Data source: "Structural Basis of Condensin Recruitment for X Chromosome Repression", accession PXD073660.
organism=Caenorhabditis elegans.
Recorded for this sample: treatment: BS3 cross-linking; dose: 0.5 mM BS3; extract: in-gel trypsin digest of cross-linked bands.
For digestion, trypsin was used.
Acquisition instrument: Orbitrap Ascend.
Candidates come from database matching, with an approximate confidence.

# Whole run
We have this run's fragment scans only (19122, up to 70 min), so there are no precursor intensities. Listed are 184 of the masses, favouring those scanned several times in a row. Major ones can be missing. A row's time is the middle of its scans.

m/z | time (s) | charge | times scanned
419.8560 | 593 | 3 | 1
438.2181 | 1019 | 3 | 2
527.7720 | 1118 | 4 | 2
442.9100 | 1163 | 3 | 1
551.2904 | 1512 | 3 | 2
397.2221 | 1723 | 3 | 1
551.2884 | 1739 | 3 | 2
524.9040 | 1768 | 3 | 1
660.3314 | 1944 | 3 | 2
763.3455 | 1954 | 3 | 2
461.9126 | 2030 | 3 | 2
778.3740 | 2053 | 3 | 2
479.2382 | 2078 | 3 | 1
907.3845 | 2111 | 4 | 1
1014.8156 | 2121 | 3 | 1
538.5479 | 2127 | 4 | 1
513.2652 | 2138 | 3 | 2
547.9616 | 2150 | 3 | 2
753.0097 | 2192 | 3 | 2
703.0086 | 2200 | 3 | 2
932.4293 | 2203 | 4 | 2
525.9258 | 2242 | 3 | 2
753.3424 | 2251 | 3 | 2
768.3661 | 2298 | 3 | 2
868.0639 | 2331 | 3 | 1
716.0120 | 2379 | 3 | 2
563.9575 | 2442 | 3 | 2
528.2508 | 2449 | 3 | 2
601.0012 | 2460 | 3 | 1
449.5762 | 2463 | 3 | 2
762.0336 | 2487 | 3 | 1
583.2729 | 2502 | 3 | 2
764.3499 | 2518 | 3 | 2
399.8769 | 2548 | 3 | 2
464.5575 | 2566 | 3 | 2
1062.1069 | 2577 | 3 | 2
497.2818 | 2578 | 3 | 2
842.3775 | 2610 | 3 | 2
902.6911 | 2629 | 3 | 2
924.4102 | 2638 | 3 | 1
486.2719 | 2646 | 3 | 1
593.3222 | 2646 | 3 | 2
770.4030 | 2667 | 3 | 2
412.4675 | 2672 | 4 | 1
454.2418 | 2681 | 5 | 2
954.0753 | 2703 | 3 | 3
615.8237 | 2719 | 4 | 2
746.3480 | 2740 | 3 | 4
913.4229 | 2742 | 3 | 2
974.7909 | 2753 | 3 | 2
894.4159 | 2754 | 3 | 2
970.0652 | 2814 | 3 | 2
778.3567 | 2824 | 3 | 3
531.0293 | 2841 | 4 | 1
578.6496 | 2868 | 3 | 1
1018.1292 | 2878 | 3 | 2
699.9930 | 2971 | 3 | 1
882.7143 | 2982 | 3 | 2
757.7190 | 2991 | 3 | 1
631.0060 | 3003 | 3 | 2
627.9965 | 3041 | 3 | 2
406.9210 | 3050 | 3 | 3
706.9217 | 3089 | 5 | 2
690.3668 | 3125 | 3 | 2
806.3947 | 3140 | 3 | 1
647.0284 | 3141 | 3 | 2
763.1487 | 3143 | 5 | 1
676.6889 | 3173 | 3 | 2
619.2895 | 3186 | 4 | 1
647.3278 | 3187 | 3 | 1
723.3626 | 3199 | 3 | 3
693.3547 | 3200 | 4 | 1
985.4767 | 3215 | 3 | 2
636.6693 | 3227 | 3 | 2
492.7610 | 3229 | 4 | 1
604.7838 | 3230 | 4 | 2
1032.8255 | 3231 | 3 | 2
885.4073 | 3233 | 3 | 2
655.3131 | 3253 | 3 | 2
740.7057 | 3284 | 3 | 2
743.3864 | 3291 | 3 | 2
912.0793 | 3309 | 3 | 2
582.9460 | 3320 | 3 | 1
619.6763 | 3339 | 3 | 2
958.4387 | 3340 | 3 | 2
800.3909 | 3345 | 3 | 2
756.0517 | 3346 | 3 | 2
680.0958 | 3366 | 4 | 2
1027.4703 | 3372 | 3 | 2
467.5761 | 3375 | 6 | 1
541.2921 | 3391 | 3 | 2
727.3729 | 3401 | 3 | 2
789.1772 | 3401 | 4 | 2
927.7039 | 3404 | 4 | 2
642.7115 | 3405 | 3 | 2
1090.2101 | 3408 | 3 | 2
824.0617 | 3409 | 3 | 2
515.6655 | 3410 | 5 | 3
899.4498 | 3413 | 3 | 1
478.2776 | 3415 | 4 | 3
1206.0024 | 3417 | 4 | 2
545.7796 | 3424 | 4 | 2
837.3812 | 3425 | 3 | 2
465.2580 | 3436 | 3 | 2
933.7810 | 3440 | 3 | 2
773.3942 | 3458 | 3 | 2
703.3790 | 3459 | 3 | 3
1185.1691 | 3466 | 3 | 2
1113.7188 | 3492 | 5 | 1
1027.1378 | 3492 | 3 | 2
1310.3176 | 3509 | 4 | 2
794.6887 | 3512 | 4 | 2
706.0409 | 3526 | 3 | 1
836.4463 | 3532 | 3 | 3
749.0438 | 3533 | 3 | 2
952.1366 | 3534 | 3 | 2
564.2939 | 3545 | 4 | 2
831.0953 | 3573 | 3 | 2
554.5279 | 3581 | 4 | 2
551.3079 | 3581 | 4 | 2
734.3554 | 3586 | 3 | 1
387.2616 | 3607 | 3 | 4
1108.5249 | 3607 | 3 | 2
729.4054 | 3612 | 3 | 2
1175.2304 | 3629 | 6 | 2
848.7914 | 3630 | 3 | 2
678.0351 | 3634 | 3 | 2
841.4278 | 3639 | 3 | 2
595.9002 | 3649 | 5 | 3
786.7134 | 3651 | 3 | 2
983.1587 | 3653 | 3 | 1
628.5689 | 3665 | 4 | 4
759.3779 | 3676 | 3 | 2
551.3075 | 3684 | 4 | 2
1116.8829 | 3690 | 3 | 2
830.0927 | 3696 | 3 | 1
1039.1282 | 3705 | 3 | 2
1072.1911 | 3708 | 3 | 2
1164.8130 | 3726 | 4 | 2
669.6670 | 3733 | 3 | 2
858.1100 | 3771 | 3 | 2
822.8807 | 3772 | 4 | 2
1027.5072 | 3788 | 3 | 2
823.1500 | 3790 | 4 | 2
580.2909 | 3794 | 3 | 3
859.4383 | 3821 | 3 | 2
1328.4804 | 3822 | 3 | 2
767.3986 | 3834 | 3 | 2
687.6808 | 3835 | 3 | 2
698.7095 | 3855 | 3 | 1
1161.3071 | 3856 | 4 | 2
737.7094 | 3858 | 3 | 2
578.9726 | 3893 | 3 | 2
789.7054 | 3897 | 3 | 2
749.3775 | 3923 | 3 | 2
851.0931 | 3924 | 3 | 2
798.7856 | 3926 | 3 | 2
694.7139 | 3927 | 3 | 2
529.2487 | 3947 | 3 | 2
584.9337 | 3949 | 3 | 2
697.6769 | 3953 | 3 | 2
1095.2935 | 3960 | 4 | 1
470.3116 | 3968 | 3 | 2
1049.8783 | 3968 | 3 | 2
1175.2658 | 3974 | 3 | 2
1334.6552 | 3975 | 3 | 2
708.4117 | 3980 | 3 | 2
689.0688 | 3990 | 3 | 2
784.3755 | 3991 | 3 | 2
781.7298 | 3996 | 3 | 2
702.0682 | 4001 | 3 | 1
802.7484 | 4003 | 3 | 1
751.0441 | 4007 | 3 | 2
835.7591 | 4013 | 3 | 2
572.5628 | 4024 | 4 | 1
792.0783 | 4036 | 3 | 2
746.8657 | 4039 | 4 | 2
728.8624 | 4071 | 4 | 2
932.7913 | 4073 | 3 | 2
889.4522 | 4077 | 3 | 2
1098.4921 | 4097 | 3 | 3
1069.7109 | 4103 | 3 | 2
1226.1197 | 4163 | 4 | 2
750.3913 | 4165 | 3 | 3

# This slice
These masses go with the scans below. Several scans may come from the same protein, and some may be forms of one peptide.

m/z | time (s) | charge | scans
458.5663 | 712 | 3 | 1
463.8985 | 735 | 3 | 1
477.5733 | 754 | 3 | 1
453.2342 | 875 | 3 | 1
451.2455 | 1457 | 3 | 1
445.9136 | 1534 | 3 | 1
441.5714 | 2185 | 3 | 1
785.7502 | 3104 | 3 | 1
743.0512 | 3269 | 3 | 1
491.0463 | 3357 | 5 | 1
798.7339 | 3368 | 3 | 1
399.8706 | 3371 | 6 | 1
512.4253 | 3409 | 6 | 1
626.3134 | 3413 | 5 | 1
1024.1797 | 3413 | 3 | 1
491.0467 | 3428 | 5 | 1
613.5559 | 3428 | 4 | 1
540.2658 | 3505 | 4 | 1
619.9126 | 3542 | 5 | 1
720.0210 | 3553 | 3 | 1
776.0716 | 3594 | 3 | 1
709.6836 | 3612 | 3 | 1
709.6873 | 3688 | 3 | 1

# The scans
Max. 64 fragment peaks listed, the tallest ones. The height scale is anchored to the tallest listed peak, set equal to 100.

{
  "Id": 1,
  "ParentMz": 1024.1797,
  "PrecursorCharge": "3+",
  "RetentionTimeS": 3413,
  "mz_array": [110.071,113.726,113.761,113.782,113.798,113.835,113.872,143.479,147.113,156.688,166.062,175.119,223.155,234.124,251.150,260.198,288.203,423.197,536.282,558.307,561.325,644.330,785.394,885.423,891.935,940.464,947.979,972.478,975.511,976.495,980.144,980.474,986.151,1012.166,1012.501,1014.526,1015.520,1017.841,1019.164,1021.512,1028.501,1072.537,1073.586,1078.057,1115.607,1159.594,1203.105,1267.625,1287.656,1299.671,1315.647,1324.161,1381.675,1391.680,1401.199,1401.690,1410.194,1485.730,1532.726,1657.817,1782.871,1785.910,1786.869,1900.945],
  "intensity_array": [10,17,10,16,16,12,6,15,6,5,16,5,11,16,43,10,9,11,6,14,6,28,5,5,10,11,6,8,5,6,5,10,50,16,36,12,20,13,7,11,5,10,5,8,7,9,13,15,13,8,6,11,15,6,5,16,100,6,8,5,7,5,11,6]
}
Best hit: IHGDLESYIFLHELDGDKHRYNELR selected as M+1
Est. probability: 99%
From: Condensin complex subunit capg-1 (capg-1, G5EFJ4)
Fragment annotation: 1410.19: y23++, 986.15: y24+++, 251.15: b2+, 1012.50: y16-H2O++, 644.33: y10++, 1401.69: y23-NH3++, 1267.63: y20++, 1381.68: y22++, 558.31: y8++, 1203.11: y19++, 1287.66: y10+, 1017.84: parent-H2O+++, 423.20: b4+, 940.46: y23+++, 1021.51: y16++, 1324.16: y21++, 223.16: a2+, 110.07: immonium H, 891.94: b15++, 288.20: y2+, 1159.59: y18++, 1078.06: y17++, 1782.87: b15+, 1115.61: y8+, 536.28: b5+, 1315.65: y21-NH3++, 947.98: y15++, 1401.20: y23-H2O++, 175.12: y1+, 1028.50: b9+

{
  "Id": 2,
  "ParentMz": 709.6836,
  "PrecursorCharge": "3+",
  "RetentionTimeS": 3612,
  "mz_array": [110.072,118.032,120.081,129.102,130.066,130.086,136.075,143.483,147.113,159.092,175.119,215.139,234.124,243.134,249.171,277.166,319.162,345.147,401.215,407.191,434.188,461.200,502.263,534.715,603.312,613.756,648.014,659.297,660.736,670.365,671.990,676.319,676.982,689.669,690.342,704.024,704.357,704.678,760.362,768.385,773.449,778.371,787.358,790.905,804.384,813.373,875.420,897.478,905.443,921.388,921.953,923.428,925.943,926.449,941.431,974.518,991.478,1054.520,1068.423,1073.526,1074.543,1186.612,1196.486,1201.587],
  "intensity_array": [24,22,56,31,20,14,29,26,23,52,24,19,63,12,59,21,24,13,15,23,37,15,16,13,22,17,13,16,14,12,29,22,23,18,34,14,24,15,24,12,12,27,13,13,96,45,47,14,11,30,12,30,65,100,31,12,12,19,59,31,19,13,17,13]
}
Best hit: (+26)-IHGDLESYIFLHELDGDK
Est. probability: 55%
From: Condensin complex subunit capg-1 (capg-1, G5EFJ4), if the peptide is right
Fragment annotation: 926.45: y8+, 925.94: y16++, 249.17: a2+, 120.08: immonium F, 813.37: y7+, 434.19: y4+, 129.10: y1-H2O+, 1073.53: y9+, 941.43: b8+, 923.43: b8-H2O+, 136.08: immonium Y, 778.37: b7+, 110.07: immonium H, 760.36: b7-H2O+, 319.16: y3+, 147.11: y1+, 407.19: y7++, 676.32: y6+, 277.17: b2+, 1054.52: b9+, 215.14: int. LE-CO, 130.09: y1-NH3+, 1201.59: b10+, 1186.61: y10+, 243.13: int. LE

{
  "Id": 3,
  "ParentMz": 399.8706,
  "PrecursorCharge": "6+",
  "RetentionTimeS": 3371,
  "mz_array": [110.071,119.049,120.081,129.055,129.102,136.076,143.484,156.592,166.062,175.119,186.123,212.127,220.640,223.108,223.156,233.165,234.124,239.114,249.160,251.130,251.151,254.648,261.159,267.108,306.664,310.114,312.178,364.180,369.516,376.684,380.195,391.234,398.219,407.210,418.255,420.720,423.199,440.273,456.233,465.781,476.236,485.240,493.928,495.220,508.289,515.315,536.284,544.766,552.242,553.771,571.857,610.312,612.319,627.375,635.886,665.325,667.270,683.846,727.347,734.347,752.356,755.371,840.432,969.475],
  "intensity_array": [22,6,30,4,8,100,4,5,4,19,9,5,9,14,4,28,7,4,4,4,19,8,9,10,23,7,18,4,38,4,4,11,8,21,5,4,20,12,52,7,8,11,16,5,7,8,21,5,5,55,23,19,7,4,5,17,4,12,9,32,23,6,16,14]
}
Best hit: IHGDLESYIFLHELDGDKHR
Est. probability: 99%
From: Condensin complex subunit capg-1 (capg-1, G5EFJ4)
Fragment annotation: 136.08: immonium Y, 553.77: y9++, 456.23: y11+++, 369.52: y9+++, 734.35: b7-H2O+, 120.08: immonium F, 233.17: int. IF-CO, 752.36: b7+, 306.66: y5++, 110.07: immonium H, 407.21: y10+++, 536.28: b5+, 423.20: b4+, 251.15: b2+, 610.31: y10++, 175.12: y1+, 312.18: y2+, 665.33: b6+, 493.93: y12+++, 840.43: y7+, 969.48: y8+, 440.27: y3+, 683.85: y11++, 485.24: y8++, 267.11: int. HE, 727.35: y6+, 220.64: y3++, 261.16: int. IF, 398.22: int. FLH, 476.24: y8-H2O++, 612.32: y5+, 310.11: int. HGD, 508.29: a5+, 156.59: y2++, 495.22: int. HELD, 544.77: y9-H2O++, 212.13: y3-NH3++, 380.20: int. LHE, 364.18: y6++, 420.72: y7++, 223.16: a2+, 239.11: int. HE-CO, 376.68: b7++

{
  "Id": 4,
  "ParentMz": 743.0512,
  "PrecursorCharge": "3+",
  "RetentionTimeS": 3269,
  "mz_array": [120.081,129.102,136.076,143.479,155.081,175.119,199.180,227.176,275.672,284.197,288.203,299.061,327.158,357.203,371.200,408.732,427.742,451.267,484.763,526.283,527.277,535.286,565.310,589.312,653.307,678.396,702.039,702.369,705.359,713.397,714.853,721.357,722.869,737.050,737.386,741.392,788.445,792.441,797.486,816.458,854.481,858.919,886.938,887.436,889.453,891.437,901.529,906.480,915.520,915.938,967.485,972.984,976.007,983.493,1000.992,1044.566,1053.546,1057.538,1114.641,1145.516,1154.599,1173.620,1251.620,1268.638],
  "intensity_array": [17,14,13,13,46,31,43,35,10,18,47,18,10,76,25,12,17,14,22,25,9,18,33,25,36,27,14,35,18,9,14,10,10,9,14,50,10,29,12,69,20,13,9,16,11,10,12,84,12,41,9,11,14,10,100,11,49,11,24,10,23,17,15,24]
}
Best hit: ILGLNEDE(cam)IEEVPSKTDLR
Est. probability: 25%
Other candidates: ILGLNED(cam)EIEEVPSKTDLR (25%); ILGLNE(cam)DEIEEVPSKTDLR (20%)
From: Condensin complex subunit capg-1 (capg-1, G5EFJ4), if the peptide is right
Fragment annotation, taking the likeliest candidate: 1000.99: y17++, 816.46: y7+, 288.20: y2+, 199.18: a2+, 915.94: y15++, 227.18: b2+, 175.12: y1+, 284.20: b3+, 705.36: y18+++, 1173.62: y10+, 737.39: parent-H2O+++ 13C, 858.92: y14++, 915.52: y8+, 408.73: y7++, 1057.54: y18++, 1044.57: y9+, 737.05: parent-H2O+++

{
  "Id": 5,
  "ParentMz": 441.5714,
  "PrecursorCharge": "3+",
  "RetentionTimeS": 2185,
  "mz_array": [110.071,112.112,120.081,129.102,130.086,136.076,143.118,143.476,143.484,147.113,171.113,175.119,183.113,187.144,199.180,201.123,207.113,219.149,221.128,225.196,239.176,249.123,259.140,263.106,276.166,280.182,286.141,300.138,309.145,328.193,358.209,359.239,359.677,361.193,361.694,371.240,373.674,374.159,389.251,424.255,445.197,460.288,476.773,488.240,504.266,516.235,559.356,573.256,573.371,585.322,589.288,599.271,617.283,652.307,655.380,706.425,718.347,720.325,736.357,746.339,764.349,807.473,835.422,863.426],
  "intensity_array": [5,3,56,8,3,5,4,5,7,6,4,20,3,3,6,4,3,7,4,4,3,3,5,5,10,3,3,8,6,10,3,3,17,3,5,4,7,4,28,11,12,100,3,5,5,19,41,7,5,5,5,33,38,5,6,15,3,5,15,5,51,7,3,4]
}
Best hit: (cam)-RC(cam)AATFVALTR
Est. probability: 70%
From: Condensin complex subunit capg-1 (capg-1, G5EFJ4), if the peptide is right
Fragment annotation: 460.29: y4+, 120.08: immonium F, 764.35: b6+, 559.36: y5+, 617.28: b5+, 599.27: b5-H2O+, 389.25: y3+, 175.12: y1+, 516.24: b4+, 736.36: a6+, 706.43: y6+, 445.20: b3+, 276.17: y2+, 300.14: b5-H2O++, 373.67: b6-H2O++, 807.47: y7+, 309.15: b5++, 259.14: y2-NH3+, 746.34: b6-H2O+, 589.29: a5+, 488.24: a4+, 863.43: b7+, 221.13: int. TF-CO, 374.16: b2+, 371.24: y3-H2O+, 143.12: int. VA-CO, 171.11: int. VA, 280.18: y5++, 835.42: a7+, 249.12: int. TF

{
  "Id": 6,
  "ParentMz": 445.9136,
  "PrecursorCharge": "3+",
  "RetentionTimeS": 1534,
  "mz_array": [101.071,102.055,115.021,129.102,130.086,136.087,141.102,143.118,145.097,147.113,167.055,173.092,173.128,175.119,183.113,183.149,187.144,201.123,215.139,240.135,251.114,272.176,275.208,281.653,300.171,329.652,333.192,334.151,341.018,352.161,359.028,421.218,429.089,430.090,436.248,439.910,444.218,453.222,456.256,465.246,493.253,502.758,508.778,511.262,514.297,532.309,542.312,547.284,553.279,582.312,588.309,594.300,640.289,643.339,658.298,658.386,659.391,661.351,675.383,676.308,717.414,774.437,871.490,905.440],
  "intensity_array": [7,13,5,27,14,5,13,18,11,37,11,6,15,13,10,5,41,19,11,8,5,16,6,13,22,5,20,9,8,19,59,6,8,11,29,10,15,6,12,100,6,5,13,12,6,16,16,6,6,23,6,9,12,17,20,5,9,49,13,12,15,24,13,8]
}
Best hit: (+26)-HSTLPLEEQKK
Est. probability: 85%
From: Condensin complex subunit capg-1 (capg-1, G5EFJ4)
Fragment annotation: 465.25: b4+, 661.35: y5+, 147.11: y1+, 436.25: y7++, 129.10: y1-H2O+, 774.44: y6+, 352.16: b3+, 643.34: y5-H2O+, 532.31: y4+, 130.09: y1-NH3+, 281.65: b5++, 871.49: y7+, 675.38: b6+, 102.06: immonium E, 439.91: parent-H2O+++, 334.15: b3-H2O+, 101.07: immonium Q, 514.30: y4-H2O+, 275.21: y2+, 251.11: b2+, 136.09: a1+

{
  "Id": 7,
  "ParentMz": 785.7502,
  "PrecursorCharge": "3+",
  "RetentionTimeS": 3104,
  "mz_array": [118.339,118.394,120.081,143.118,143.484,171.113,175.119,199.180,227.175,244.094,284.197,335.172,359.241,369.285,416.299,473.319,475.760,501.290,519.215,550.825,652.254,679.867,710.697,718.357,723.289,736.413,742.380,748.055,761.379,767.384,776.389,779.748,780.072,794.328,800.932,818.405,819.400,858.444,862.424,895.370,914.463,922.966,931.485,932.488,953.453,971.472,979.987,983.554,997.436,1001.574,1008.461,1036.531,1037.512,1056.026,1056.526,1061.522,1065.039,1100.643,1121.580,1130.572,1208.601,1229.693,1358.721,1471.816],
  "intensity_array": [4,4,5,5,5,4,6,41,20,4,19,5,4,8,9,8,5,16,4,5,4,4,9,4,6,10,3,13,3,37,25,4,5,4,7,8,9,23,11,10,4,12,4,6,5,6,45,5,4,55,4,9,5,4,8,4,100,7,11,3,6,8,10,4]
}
Best hit: ILGLNEDEIEEVPSK(cam)TDLRK
Est. probability: 50%
Other candidates: ILGLNEDEIEEVPSKTD(cam)LRK (20%)
From: Condensin complex subunit capg-1 (capg-1, G5EFJ4), if the peptide is right
Fragment annotation, taking the likeliest candidate: 1065.04: y18++, 1001.57: y8+, 979.99: y16++, 199.18: a2+, 858.44: y14++, 227.18: b2+, 284.20: b3+, 501.29: y8++, 748.06: y19+++, 922.97: y15++, 1121.58: y19++, 1358.72: y11+, 736.41: y12++, 1036.53: y17++, 416.30: y3+, 1056.53: y18-NH3++, 1229.69: y10+, 800.93: y13++, 1100.64: y9+, 971.47: y16-NH3++, 143.12: int. LG-CO, 780.07: parent-NH3+++, 550.83: y9++, 171.11: int. LG, 244.09: int. NE, 679.87: y11++, 779.75: parent-H2O+++, 1056.03: y18-H2O++, 1471.82: y12+

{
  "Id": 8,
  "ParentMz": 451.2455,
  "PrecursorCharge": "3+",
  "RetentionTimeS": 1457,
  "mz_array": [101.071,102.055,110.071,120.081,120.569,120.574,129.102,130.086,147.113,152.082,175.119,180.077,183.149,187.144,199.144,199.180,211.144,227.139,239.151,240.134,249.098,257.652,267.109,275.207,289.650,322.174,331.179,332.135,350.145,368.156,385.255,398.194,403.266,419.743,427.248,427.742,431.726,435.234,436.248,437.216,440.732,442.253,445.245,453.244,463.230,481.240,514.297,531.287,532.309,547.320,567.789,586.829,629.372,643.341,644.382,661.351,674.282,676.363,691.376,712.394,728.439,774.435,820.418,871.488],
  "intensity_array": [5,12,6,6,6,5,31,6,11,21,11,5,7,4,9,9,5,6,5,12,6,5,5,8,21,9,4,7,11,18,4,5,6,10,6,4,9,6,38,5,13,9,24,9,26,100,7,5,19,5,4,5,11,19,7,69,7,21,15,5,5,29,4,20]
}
Compared with scan 6, this peptide measures about 16.00 Da heavier. The peaks in common include that scan's y1+, y2+, y4+, y5+, y6+, y7+ and y7++. Moved by the same mass, divided by the ion's charge: scan 6's b2+ to 267.11, b3+ to 368.16, b4+ to 481.24, b5++ to 289.65, b6+ to 691.38.
Best hit: (ac)-HSTLPLEEQKK
Est. probability: 90%
From: Condensin complex subunit capg-1 (capg-1, G5EFJ4)
Fragment annotation: 481.24: b4+, 661.35: y5+, 436.25: y7++, 129.10: y1-H2O+, 774.44: y6+, 463.23: b4-H2O+, 445.25: parent-H2O+++, 152.08: a1+, 676.36: parent++, 289.65: b5++, 871.49: y7+, 643.34: y5-H2O+, 532.31: y4+, 368.16: b3+, 691.38: b6+, 102.06: immonium E, 350.15: b3-H2O+, 147.11: y1+, 322.17: y5-H2O++, 453.24: a4+, 275.21: y2+, 514.30: y4-H2O+, 183.15: int. LP-CO, 249.10: b2-H2O+, 110.07: immonium H, 403.27: y3+, 130.09: y1-NH3+, 180.08: b1+, 257.65: y4-H2O++, 267.11: b2+, 101.07: immonium Q, 211.14: int. LP, 586.83: y10++, 820.42: b7+, 385.26: y3-H2O+, 331.18: y5++

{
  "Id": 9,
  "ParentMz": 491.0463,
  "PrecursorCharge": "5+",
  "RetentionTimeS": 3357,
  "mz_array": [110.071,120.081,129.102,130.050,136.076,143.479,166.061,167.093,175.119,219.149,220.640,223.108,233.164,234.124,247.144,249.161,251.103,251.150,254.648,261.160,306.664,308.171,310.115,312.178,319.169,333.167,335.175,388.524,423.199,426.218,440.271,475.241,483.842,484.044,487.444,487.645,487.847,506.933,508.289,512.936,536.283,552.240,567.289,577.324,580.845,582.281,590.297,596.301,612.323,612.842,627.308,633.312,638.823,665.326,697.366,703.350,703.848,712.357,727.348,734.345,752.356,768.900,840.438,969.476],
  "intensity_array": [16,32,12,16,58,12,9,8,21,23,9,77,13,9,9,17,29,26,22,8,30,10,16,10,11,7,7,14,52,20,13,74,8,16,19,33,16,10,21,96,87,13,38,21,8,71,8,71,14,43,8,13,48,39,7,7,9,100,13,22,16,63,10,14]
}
Compared with scan 3, this peptide measures about 57.02 Da heavier. The peaks in common include that scan's y2+, y3+, y3++, y5+, y5++, y6+, y7+ and y8+. Moved by the same mass, divided by the ion's charge: scan 3's y9++ to 582.28, y9+++ to 388.52, y10++ to 638.82, y10+++ to 426.22, y11++ to 712.36.
Best hit: IHGDLESYIFLH(cam)ELDGDKHR
Est. probability: 70%
From: Condensin complex subunit capg-1 (capg-1, G5EFJ4), if the peptide is right
Fragment annotation: 712.36: y11++, 512.94: y12+++, 536.28: b5+, 223.11: int. SY-CO, 475.24: y11+++, 582.28: y9++, 596.30: y14+++, 768.90: y12++, 136.08: immonium Y, 423.20: b4+, 638.82: y10++, 665.33: b6+, 567.29: y13+++, 487.65: parent-NH3^5, 120.08: immonium F, 306.66: y5++, 251.10: int. SY, 251.15: b2+, 508.29: a5+, 175.12: y1+, 426.22: y10+++, 487.44: parent-H2O^5, 110.07: immonium H, 752.36: b7+, 487.85: parent-NH3^5 13C, 310.12: int. HGD, 612.32: y5+, 388.52: y9+++, 969.48: y8+, 233.16: int. IF-CO, 552.24: int. H(cam)ELD, 440.27: y3+, 727.35: y6+, 840.44: y7+, 312.18: y2+, 308.17: b3+, 220.64: y3++, 703.85: y11-NH3++, 261.16: int. IF, 703.35: y11-H2O++, 333.17: b6++

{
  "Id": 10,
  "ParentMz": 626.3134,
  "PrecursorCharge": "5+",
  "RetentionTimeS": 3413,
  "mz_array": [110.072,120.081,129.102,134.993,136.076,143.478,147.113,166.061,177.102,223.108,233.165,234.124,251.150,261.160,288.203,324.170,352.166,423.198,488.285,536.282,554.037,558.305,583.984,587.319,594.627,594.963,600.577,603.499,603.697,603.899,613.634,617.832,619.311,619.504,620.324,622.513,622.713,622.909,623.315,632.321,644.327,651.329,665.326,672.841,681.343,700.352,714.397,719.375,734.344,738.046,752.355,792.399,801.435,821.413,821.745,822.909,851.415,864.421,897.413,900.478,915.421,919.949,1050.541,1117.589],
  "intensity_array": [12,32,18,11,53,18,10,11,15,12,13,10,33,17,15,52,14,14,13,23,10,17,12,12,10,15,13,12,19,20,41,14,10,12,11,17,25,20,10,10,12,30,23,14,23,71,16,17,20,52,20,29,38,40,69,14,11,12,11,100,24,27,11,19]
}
Best hit: no reliable match

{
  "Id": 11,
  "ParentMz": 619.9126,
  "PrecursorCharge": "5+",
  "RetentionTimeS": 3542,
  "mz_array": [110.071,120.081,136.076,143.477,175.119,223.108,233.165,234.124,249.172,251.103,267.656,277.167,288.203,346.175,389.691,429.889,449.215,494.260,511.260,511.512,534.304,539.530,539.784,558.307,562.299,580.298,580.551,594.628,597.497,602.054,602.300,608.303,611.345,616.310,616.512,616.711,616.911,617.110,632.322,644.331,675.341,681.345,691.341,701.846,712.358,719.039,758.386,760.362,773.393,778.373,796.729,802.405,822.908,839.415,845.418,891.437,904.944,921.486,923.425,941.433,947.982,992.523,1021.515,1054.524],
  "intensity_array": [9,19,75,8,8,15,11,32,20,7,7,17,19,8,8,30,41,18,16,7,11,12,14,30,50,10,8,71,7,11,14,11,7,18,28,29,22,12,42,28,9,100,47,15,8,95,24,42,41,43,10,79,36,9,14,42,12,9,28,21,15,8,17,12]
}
Best hit: (+26)-IHGDLESYIFLHELDGDKHRYNELR
Est. probability: 75%
From: Condensin complex subunit capg-1 (capg-1, G5EFJ4), if the peptide is right
Fragment annotation: 681.35: y16+++, 719.04: y17+++, 802.41: y19+++, 136.08: immonium Y, 594.63: y14+++, 562.30: b5+, 691.34: b6+, 778.37: b7+, 891.44: y14++, 760.36: b7-H2O+, 632.32: y15+++, 773.39: y18+++, 449.22: b4+, 822.91: y13++, 558.31: y8++, 429.89: y10+++, 616.71: parent-NH3^5 13C, 616.51: parent-NH3^5, 644.33: y10++, 923.43: b8-H2O+, 758.39: y12++, 616.91: parent-NH3^5 13C2, 941.43: b8+, 249.17: a2+, 120.08: immonium F, 288.20: y2+, 616.31: parent-H2O^5, 494.26: y7++, 277.17: b2+, 1021.52: y16++, 947.98: y15++, 223.11: int. SY-CO, 701.85: y11++, 845.42: y20+++, 1054.52: b9+, 617.11: parent-NH3^5 13C3, 904.94: b15++, 534.30: a5+, 110.07: immonium H, 389.69: b7++, 346.18: b6++, 175.12: y1+, 251.10: int. SY

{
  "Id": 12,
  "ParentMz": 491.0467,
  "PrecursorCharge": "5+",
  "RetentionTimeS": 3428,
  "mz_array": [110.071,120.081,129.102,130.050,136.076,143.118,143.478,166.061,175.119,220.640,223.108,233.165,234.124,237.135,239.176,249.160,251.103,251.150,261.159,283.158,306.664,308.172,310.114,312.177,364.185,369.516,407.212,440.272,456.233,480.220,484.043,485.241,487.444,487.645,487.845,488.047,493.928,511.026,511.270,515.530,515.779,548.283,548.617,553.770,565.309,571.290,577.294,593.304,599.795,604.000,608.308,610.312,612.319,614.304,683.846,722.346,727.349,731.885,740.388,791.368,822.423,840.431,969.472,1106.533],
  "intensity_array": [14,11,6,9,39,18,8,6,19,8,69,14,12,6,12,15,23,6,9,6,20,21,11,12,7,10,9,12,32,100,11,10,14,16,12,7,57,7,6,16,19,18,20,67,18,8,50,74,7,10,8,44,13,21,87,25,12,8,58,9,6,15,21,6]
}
Best hit: IHGD(cam)LESYIFLHELDGDKHR
Est. probability: 40%
Other candidates: IH(cam)GDLESYIFLHELDGDKHR (20%); (cam)-IHGDLESYIFLHELDGDKHR (15%)
From: Condensin complex subunit capg-1 (capg-1, G5EFJ4), if the peptide is right
Fragment annotation, taking the likeliest candidate: 480.22: b4+, 683.85: y11++, 593.30: b5+, 223.11: int. SY-CO, 553.77: y9++, 740.39: y12++, 493.93: y12+++, 577.29: y14+++, 610.31: y10++, 136.08: immonium Y, 456.23: y11+++, 722.35: b6+, 251.10: int. SY, 308.17: b3+, 969.47: y8+, 548.62: y13+++ 13C, 306.66: y5++, 175.12: y1+, 548.28: y13+++, 565.31: a5+, 487.65: parent-NH3^5, 840.43: y7+, 233.17: int. IF-CO, 110.07: immonium H, 487.44: parent-H2O^5, 612.32: y5+, 487.85: parent-NH3^5 13C, 312.18: y2+, 440.27: y3+, 727.35: y6+, 120.08: immonium F, 485.24: y8++, 369.52: y9+++, 791.37: b7-H2O+, 261.16: int. IF, 407.21: y10+++, 220.64: y3++, 364.19: int. SYI, 488.05: parent-NH3^5 13C2, 251.15: b2+, 822.42: y7-H2O+, 1106.53: y9+

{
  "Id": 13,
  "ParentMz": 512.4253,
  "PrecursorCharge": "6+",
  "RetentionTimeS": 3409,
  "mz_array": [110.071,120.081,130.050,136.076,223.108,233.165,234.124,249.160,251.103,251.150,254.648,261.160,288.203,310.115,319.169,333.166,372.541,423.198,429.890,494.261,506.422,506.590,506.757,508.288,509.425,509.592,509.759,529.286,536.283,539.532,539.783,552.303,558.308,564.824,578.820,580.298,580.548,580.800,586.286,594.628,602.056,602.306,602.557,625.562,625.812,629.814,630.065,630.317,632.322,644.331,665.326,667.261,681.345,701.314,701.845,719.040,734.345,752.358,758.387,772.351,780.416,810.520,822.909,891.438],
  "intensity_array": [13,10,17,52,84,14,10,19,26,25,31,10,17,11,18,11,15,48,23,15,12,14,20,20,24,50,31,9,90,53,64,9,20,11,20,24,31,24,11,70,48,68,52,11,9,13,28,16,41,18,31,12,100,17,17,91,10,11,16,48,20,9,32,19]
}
Relative to scan 3, this peptide measures about 675.33 Da heavier. Shared peaks include that scan's b2+, b4+, b5+, b6+ and b7+. Moved by the same mass, divided by the ion's charge: that scan's y2++ to 494.26 (y7++ here), y3++ to 558.31 (y8++ here), y5++ to 644.33 (y10++ here), y6++ to 701.85 (y11++ here), y7++ to 758.39 (y12++ here).
Best hit: IHGDLESYIFLHELDGDKHRYNELR
Est. probability: 99%
From: Condensin complex subunit capg-1 (capg-1, G5EFJ4)
Fragment annotation: 681.35: y16+++, 719.04: y17+++, 536.28: b5+, 223.11: int. SY-CO, 594.63: y14+++, 136.08: immonium Y, 509.59: parent-NH3^6, 423.20: b4+, 632.32: y15+++, 822.91: y13++, 665.33: b6+, 509.76: parent-NH3^6 13C, 251.10: int. SY, 251.15: b2+, 509.43: parent-H2O^6, 429.89: y10+++, 558.31: y8++, 508.29: a5+, 891.44: y14++, 644.33: y10++, 288.20: y2+, 701.85: y11++, 758.39: y12++, 494.26: y7++, 372.54: y8+++, 233.17: int. IF-CO, 110.07: immonium H, 752.36: b7+, 333.17: b6++, 310.12: int. HGD, 734.35: b7-H2O+, 120.08: immonium F, 261.16: int. IF
Probably co-isolated: DSVSDYVADYFEK [z=3] - 586.29: y4+, 667.26: b6+, 701.31: y5+, 772.35: y6+

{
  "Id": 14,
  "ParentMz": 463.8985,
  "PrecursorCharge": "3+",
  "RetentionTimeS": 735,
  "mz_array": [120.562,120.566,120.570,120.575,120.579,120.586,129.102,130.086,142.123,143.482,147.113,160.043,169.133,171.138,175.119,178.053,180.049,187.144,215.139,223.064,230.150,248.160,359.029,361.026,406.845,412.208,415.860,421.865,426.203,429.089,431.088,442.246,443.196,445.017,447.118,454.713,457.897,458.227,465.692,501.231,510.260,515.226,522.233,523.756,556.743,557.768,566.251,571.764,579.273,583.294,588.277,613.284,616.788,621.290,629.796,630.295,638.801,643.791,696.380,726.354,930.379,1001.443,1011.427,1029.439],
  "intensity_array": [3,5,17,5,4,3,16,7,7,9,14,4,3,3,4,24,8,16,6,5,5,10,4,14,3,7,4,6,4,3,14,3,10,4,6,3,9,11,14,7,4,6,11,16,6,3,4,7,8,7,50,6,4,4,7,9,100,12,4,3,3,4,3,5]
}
Best hit: LTENRHEM(diox)VTK
Est. probability: 90%
From: Condensin complex subunit capg-1 (capg-1, G5EFJ4)
Fragment annotation: 638.80: y10++, 588.28: y9++, 187.14: a2+, 129.10: y1-H2O+, 523.76: y8++, 147.11: y1+, 522.23: b8++, 458.23: b4+, 248.16: y2+, 630.30: y10-NH3++, 457.90: parent-H2O+++, 579.27: y9-H2O++, 629.80: y10-H2O++, 571.76: b9++, 130.09: y1-NH3+, 613.28: b10-H2O++, 215.14: b2+, 230.15: y2-H2O+, 510.26: y4+, 426.20: y10+++, 621.29: y5-H2O+

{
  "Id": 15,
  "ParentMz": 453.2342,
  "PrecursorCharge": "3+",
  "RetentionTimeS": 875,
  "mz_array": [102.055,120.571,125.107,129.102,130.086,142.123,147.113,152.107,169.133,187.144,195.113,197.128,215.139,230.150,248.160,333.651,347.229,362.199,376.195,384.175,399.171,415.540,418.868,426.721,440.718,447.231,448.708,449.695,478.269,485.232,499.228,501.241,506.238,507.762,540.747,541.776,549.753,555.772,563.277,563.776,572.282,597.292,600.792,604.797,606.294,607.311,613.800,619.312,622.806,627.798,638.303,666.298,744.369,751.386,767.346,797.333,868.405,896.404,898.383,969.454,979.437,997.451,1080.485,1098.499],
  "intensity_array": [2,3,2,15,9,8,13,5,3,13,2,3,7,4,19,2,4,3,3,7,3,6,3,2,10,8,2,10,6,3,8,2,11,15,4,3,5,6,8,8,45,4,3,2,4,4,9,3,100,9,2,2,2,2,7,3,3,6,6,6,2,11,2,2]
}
Compared with scan 14, the neutral mass is about 31.99 Da lighter. The peaks in common include scan 14's b2+, y1+ and y2+. Shifted by that mass, divided by the ion's charge: scan 14's b8++ to 506.24, b9++ to 555.77, y4+ to 478.27, y8++ to 507.76, y9++ to 572.28.
Best hit: LTENRHEMVTK
Est. probability: 99%
From: Condensin complex subunit capg-1 (capg-1, G5EFJ4)
Fragment annotation: 622.81: y10++, 572.28: y9++, 248.16: y2+, 507.76: y8++, 129.10: y1-H2O+, 147.11: y1+, 187.14: a2+, 506.24: b8++, 440.72: b7++, 613.80: y10-H2O++, 130.09: y1-NH3+, 447.23: parent-H2O+++, 563.78: y9-H2O++ 13C, 563.28: y9-H2O++, 215.14: b2+, 415.54: y10+++, 478.27: y4+, 555.77: b9++, 230.15: y2-H2O+, 607.31: y5+, 347.23: y3+, 606.29: b10++, 197.13: b2-H2O+, 376.20: b6++, 501.24: int. TENR, 744.37: y6+, 751.39: b6+, 102.06: immonium E

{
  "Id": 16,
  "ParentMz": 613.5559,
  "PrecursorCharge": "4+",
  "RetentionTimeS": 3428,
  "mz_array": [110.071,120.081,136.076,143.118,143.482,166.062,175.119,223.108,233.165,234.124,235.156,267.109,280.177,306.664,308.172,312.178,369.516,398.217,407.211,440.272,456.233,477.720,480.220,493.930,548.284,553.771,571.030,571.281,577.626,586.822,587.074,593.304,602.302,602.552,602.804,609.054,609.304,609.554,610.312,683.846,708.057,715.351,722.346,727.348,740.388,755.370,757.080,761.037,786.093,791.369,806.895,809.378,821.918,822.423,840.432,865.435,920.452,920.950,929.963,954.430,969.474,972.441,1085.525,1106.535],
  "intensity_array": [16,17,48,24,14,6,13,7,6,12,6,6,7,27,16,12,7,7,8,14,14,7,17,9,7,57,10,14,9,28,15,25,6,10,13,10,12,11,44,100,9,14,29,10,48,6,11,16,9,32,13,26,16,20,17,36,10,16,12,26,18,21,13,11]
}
Against scan 3, this peptide measures about 57.01 Da heavier. The peaks in common include that scan's y8+, y9++, y9+++, y10++, y10+++, y11++, y11+++ and y12+++. Moved by the same mass: scan 3's b2+ to 308.17, b4+ to 480.22, b5+ to 593.30, b6+ to 722.35, b7+ to 809.38.
Best hit: IH(cam)GDLESYIFLHELDGDKHR
Est. probability: 65%
Other candidates: IHGD(cam)LESYIFLHELDGDKHR (15%); (cam)-IHGDLESYIFLHELDGDKHR (5%)
From: Condensin complex subunit capg-1 (capg-1, G5EFJ4)
Fragment annotation, taking the likeliest candidate: 683.85: y11++, 553.77: y9++, 740.39: y12++, 136.08: immonium Y, 610.31: y10++, 865.44: y14++, 791.37: b7-H2O+, 722.35: b6+, 306.66: y5++, 809.38: b7+, 954.43: b8-H2O+, 593.30: b5+, 972.44: b8+, 822.42: y7-H2O+, 969.47: y8+, 120.08: immonium F, 480.22: b4+, 840.43: y7+, 920.95: y15-H2O++, 110.07: immonium H, 821.92: y13++, 308.17: b2+, 456.23: y11+++, 715.35: y18+++, 440.27: y3+, 175.12: y1+, 1085.53: b9+, 609.30: parent-NH3++++, 929.96: y15++, 312.18: y2+, 609.55: parent-NH3++++ 13C, 1106.54: y9+, 609.05: parent-H2O++++, 727.35: y6+, 920.45: b15++, 493.93: y12+++, 407.21: y10+++, 477.72: b8-H2O++, 548.28: y13+++, 398.22: int. FLH, 280.18: a2+, 369.52: y9+++, 267.11: int. HE

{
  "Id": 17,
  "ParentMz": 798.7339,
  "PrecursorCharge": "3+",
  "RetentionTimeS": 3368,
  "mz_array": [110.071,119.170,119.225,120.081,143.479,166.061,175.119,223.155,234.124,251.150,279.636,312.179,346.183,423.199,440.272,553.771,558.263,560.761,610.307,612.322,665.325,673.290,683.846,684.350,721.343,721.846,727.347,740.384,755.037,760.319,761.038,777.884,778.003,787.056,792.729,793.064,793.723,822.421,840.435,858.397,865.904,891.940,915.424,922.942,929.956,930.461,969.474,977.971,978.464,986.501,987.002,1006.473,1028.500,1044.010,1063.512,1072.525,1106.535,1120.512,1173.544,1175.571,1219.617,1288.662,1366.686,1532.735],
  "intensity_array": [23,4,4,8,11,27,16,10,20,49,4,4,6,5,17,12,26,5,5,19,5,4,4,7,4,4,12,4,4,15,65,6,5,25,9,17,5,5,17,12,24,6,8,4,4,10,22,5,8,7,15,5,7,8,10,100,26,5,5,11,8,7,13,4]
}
The same neutral mass as scan 3, in a different charge state and at about the same time. Shared peaks include that scan's y3+, y5+, y6+, y7+, y8+, y9++, y10++ and y11++.
Best hit: IHGDLESYIFLHELDGDKHR
Est. probability: 99%
From: Condensin complex subunit capg-1 (capg-1, G5EFJ4)
Fragment annotation: 1072.53: y18++, 761.04: y19+++, 251.15: b2+, 1106.54: y9+, 110.07: immonium H, 969.47: y8+, 612.32: y5+, 840.44: y7+, 793.06: parent-NH3+++, 440.27: y3+, 175.12: y1+, 987.00: y16++ 13C, 1366.69: y11+, 553.77: y9++, 727.35: y6+, 1175.57: b10+, 223.16: a2+, 1063.51: y18-H2O++, 792.73: parent-H2O+++, 1044.01: y17++, 915.42: b8+, 978.46: b17++ 13C, 120.08: immonium F, 1219.62: y10+, 1028.50: b9+, 986.50: y16++, 684.35: y11++ 13C, 1288.66: b11+, 777.88: b13++, 891.94: b15++, 610.31: y10++, 665.33: b6+, 423.20: b4+, 822.42: y7-H2O+, 977.97: b17++, 683.85: y11++, 312.18: y2+, 929.96: y15++, 740.38: y12++
Probably co-isolated: YDEKEDLLNVQIPPKYEDQISDPDGNR [z=4] - 346.18: y3+, 558.26: y5+, 673.29: y6+, 760.32: y7+, 1006.47: b8+, 1120.51: b9+

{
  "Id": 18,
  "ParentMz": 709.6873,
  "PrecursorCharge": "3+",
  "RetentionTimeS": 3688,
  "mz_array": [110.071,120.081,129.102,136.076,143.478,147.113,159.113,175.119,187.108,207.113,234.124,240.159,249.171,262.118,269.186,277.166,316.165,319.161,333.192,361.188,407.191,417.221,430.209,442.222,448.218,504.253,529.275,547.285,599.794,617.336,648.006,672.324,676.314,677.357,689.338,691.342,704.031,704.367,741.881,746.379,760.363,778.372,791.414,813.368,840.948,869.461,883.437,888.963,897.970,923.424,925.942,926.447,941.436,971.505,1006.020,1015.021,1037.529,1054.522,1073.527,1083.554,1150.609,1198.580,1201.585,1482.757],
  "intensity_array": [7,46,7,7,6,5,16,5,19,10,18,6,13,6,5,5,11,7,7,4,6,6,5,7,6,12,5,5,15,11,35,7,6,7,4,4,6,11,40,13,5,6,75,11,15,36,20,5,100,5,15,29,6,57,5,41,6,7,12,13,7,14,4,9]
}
Best hit: (+26)-IHGDLESYIFLHELDGDK
Est. probability: 80%
From: Condensin complex subunit capg-1 (capg-1, G5EFJ4), if the peptide is right
Fragment annotation: 120.08: immonium F, 926.45: y8+, 925.94: y16++, 249.17: a2+, 1073.53: y9+, 813.37: y7+, 136.08: immonium Y, 319.16: y3+, 110.07: immonium H, 129.10: y1-H2O+, 1054.52: b9+, 941.44: b8+, 407.19: y7++, 676.31: y6+, 778.37: b7+, 147.11: y1+, 277.17: b2+, 760.36: b7-H2O+, 923.42: b8-H2O+, 1201.59: b10+, 691.34: b6+

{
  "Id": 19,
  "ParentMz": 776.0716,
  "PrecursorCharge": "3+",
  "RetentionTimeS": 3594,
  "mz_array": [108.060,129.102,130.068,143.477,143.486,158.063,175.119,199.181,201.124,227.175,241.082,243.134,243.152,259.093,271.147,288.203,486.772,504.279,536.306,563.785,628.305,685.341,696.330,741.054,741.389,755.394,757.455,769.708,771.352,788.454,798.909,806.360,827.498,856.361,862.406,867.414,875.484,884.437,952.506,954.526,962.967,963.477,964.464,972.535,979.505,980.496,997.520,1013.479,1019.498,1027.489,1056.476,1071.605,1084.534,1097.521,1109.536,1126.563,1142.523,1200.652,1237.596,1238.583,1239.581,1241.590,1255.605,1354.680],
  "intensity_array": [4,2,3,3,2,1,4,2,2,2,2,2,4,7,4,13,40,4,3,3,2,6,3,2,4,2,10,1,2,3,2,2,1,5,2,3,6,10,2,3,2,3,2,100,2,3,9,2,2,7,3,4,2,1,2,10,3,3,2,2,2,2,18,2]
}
Best hit: ILGLNEDEIEEVPSK(fo)TDLRK
Est. probability: 35%
From: Condensin complex subunit capg-1 (capg-1, G5EFJ4), if the peptide is right
Fragment annotation: 972.54: y8+, 486.77: y8++, 1255.61: b11+, 884.44: b8+, 1126.56: b10+, 997.52: b9+, 259.09: int. EE, 875.48: y7+, 1071.61: y9+, 536.31: y9++, 954.53: y8-H2O+, 867.41: b8-NH3+, 1200.65: y10+, 788.45: y6+, 980.50: b9-NH3+, 1354.68: b12+, 199.18: a2+, 241.08: int. EE-H2O, 755.39: b7+, 227.18: b2+, 243.13: int. EI, 1237.60: b11-H2O+, 1239.58: b11-NH3+ 13C, 1238.58: b11-NH3+, 979.51: b9-H2O+, 1109.54: b10-NH3+, 129.10: y1-H2O+

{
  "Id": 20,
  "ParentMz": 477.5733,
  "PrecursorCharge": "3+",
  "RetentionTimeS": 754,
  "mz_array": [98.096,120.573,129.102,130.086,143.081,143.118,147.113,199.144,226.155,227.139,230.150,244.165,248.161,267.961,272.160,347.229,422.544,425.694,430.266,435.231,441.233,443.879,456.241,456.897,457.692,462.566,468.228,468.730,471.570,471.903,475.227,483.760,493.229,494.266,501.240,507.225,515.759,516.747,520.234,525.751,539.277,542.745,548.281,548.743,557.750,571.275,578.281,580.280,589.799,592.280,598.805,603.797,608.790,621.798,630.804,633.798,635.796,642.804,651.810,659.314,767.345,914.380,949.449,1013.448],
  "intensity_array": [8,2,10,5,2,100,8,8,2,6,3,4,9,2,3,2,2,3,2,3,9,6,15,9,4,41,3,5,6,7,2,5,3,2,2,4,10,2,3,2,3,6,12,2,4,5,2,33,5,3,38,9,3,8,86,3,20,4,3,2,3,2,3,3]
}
Relative to scan 15, this peptide measures about 73.02 Da heavier. Shared peaks include scan 15's y1+, y2+ and y3+. Moved by the same mass, divided by the ion's charge: that scan's b8++ to 542.75, b9++ to 592.28, b10++ to 642.80.
Best hit: (cam)-LTENRHEM(ox)VTK
Est. probability: 70%
From: Condensin complex subunit capg-1 (capg-1, G5EFJ4), if the peptide is right
Fragment annotation: 143.12: a1+, 630.80: y10++, 598.81: y10-CH4SO++, 580.28: y9++, 456.24: parent-CH4SO+++, 548.28: y9-CH4SO++, 129.10: y1-H2O+, 515.76: y8++, 248.16: y2+, 621.80: y10-H2O++, 147.11: y1+, 471.90: parent-NH3+++, 471.57: parent-H2O+++, 542.75: b8++, 483.76: y8-CH4SO++, 130.09: y1-NH3+, 571.28: y9-H2O++, 642.80: b10++, 244.17: a2+, 272.16: b2+, 230.15: y2-H2O+, 592.28: b9++, 633.80: b10-H2O++, 494.27: y4+, 347.23: y3+, 501.24: int. TENR, 430.27: y4-CH4SO+

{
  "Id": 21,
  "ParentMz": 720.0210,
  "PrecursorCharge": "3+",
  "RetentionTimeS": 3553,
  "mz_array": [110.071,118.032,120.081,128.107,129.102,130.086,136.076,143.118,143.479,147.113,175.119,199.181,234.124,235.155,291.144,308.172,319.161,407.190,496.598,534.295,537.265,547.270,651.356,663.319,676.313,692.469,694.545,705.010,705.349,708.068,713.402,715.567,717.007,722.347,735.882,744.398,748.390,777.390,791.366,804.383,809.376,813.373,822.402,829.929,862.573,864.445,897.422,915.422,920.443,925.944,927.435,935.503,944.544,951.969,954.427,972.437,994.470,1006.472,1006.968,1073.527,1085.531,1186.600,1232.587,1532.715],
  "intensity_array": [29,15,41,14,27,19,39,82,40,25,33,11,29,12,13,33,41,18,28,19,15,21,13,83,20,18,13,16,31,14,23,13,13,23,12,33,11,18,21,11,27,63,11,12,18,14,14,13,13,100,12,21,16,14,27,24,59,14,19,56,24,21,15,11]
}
Best hit: IH(cam)GDLESYIFLHELDGDK
Est. probability: 55%
Other candidates: (cam)-IHGDLESYIFLHELDGDK (15%)
From: Condensin complex subunit capg-1 (capg-1, G5EFJ4), if the peptide is right
Fragment annotation, taking the likeliest candidate: 925.94: y16++, 813.37: y7+, 1073.53: y9+, 120.08: immonium F, 319.16: y3+, 136.08: immonium Y, 308.17: b2+, 110.07: immonium H, 129.10: y1-H2O+, 809.38: b7+, 954.43: b8-H2O+, 147.11: y1+, 972.44: b8+, 1085.53: b9+, 722.35: b6+, 1186.60: y10+, 547.27: y5+, 791.37: b7-H2O+, 676.31: y6+, 1006.97: b17++ 13C, 130.09: y1-NH3+, 407.19: y7++, 537.27: y9++, 1232.59: b10+, 1006.47: b17++, 897.42: y15++, 920.44: b15++

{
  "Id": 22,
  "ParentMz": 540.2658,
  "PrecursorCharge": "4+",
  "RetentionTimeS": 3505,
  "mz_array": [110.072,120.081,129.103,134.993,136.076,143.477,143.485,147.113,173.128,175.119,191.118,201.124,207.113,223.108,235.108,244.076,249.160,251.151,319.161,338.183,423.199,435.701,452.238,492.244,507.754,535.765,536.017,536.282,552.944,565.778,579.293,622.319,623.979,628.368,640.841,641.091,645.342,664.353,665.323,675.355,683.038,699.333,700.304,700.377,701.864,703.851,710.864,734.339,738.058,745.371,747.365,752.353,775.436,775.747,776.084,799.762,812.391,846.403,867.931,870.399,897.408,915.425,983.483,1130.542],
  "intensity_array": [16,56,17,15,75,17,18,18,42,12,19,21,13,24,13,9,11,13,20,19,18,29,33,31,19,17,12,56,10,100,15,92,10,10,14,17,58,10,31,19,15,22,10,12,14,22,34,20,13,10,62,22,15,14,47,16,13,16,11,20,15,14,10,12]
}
Best hit: IHGDLESYIFLH(cam)ELDGDK
Est. probability: 40%
Other candidates: IHGDLESYIFLHE(cam)LDGDK (15%); IHGDLESYIFLHELD(cam)GDK (15%)
From: Condensin complex subunit capg-1 (capg-1, G5EFJ4), if the peptide is right
Fragment annotation, taking the likeliest candidate: 565.78: y9++, 622.32: y10++, 136.08: immonium Y, 747.37: y12++, 120.08: immonium F, 536.28: b5+, 492.24: y8++, 665.32: b6+, 435.70: y7++, 703.85: y11++, 752.35: b7+, 319.16: y3+, 734.34: b7-H2O+, 870.40: y7+, 423.20: b4+, 147.11: y1+, 535.77: parent-H2O++++, 129.10: y1-H2O+, 110.07: immonium H, 579.29: y14+++, 897.41: b8-H2O+, 915.43: b8+, 251.15: b2+, 536.02: parent-NH3++++, 1130.54: y9+, 983.48: y8+

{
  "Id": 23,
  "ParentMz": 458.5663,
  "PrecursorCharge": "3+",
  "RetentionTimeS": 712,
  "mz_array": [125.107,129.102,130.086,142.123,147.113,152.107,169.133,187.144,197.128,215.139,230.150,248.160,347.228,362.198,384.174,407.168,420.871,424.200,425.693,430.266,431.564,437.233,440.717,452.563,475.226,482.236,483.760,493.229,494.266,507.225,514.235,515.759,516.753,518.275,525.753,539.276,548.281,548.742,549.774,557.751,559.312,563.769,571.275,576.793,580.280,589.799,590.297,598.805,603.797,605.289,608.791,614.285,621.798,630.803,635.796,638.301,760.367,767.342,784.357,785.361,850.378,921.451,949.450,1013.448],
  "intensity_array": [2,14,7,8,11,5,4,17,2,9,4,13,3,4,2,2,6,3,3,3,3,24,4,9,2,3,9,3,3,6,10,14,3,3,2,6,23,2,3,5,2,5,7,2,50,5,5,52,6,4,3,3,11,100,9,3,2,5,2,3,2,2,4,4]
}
Against scan 15, the neutral mass is about 16.00 Da heavier. Recurring here: scan 15's b2+, b7++, y1+, y2+ and y3+. Shifted by that mass, divided by the ion's charge: that scan's b8++ to 514.24, b9++ to 563.77, y4+ to 494.27, y6+ to 760.37, y8++ to 515.76.
Best hit: LTENRHEM(ox)VTK
Est. probability: 99%
From: Condensin complex subunit capg-1 (capg-1, G5EFJ4)
Fragment annotation: 630.80: y10++, 598.81: y10-CH4SO++, 580.28: y9++, 437.23: parent-CH4SO+++, 548.28: y9-CH4SO++, 187.14: a2+, 129.10: y1-H2O+, 515.76: y8++, 248.16: y2+, 621.80: y10-H2O++, 147.11: y1+, 514.24: b8++, 215.14: b2+, 452.56: parent-H2O+++, 483.76: y8-CH4SO++, 130.09: y1-NH3+, 571.28: y9-H2O++, 420.87: y10+++, 563.77: b9++, 440.72: b7++, 230.15: y2-H2O+, 494.27: y4+, 430.27: y4-CH4SO+, 347.23: y3+, 197.13: b2-H2O+, 760.37: y6+, 559.31: y5-CH4SO+

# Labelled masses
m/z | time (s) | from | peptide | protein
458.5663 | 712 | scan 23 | LTENRHEM(ox)VTK | capg-1
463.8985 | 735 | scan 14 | LTENRHEM(diox)VTK | capg-1
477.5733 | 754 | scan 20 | (cam)-LTENRHEM(ox)VTK (uncertain) | capg-1, if the peptide is right
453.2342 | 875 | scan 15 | LTENRHEMVTK | capg-1
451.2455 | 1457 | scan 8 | (ac)-HSTLPLEEQKK | capg-1
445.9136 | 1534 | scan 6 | (+26)-HSTLPLEEQKK | capg-1
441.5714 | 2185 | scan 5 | (cam)-RC(cam)AATFVALTR (uncertain) | capg-1, if the peptide is right
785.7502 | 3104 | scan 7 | ILGLNEDEIEEVPSK(cam)TDLRK (only a guess) | capg-1, if the peptide is right
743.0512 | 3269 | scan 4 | ILGLNEDE(cam)IEEVPSKTDLR (only a guess) | capg-1, if the peptide is right
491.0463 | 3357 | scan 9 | IHGDLESYIFLH(cam)ELDGDKHR (uncertain) | capg-1, if the peptide is right
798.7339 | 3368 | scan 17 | IHGDLESYIFLHELDGDKHR | capg-1
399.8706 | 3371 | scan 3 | IHGDLESYIFLHELDGDKHR | capg-1
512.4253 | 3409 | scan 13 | IHGDLESYIFLHELDGDKHRYNELR | capg-1
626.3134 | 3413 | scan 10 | no label | -
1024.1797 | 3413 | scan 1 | IHGDLESYIFLHELDGDKHRYNELR selected as M+1 | capg-1
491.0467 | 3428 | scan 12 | IHGD(cam)LESYIFLHELDGDKHR (only a guess) | capg-1, if the peptide is right
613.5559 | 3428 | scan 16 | IH(cam)GDLESYIFLHELDGDKHR (site uncertain) | capg-1
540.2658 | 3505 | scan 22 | IHGDLESYIFLH(cam)ELDGDK (only a guess) | capg-1, if the peptide is right
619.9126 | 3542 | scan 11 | (+26)-IHGDLESYIFLHELDGDKHRYNELR (uncertain) | capg-1, if the peptide is right
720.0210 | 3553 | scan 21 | IH(cam)GDLESYIFLHELDGDK (uncertain) | capg-1, if the peptide is right
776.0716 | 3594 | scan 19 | ILGLNEDEIEEVPSK(fo)TDLRK (only a guess) | capg-1, if the peptide is right
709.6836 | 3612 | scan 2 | (+26)-IHGDLESYIFLHELDGDK (uncertain) | capg-1, if the peptide is right
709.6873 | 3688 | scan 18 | (+26)-IHGDLESYIFLHELDGDK (uncertain) | capg-1, if the peptide is right

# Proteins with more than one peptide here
- Scans 1, 3, 6, 8, 13, 14, 15, 16, 17 and 23: 4 peptides of Condensin complex subunit capg-1 (capg-1, G5EFJ4). These scans cover residues 910-920, 934-944 and 992-1016 of its 1153 residues. Scans 2, 4, 5, 7, 9, 11, 12, 18, 19, 20, 21 and 22 may belong here too.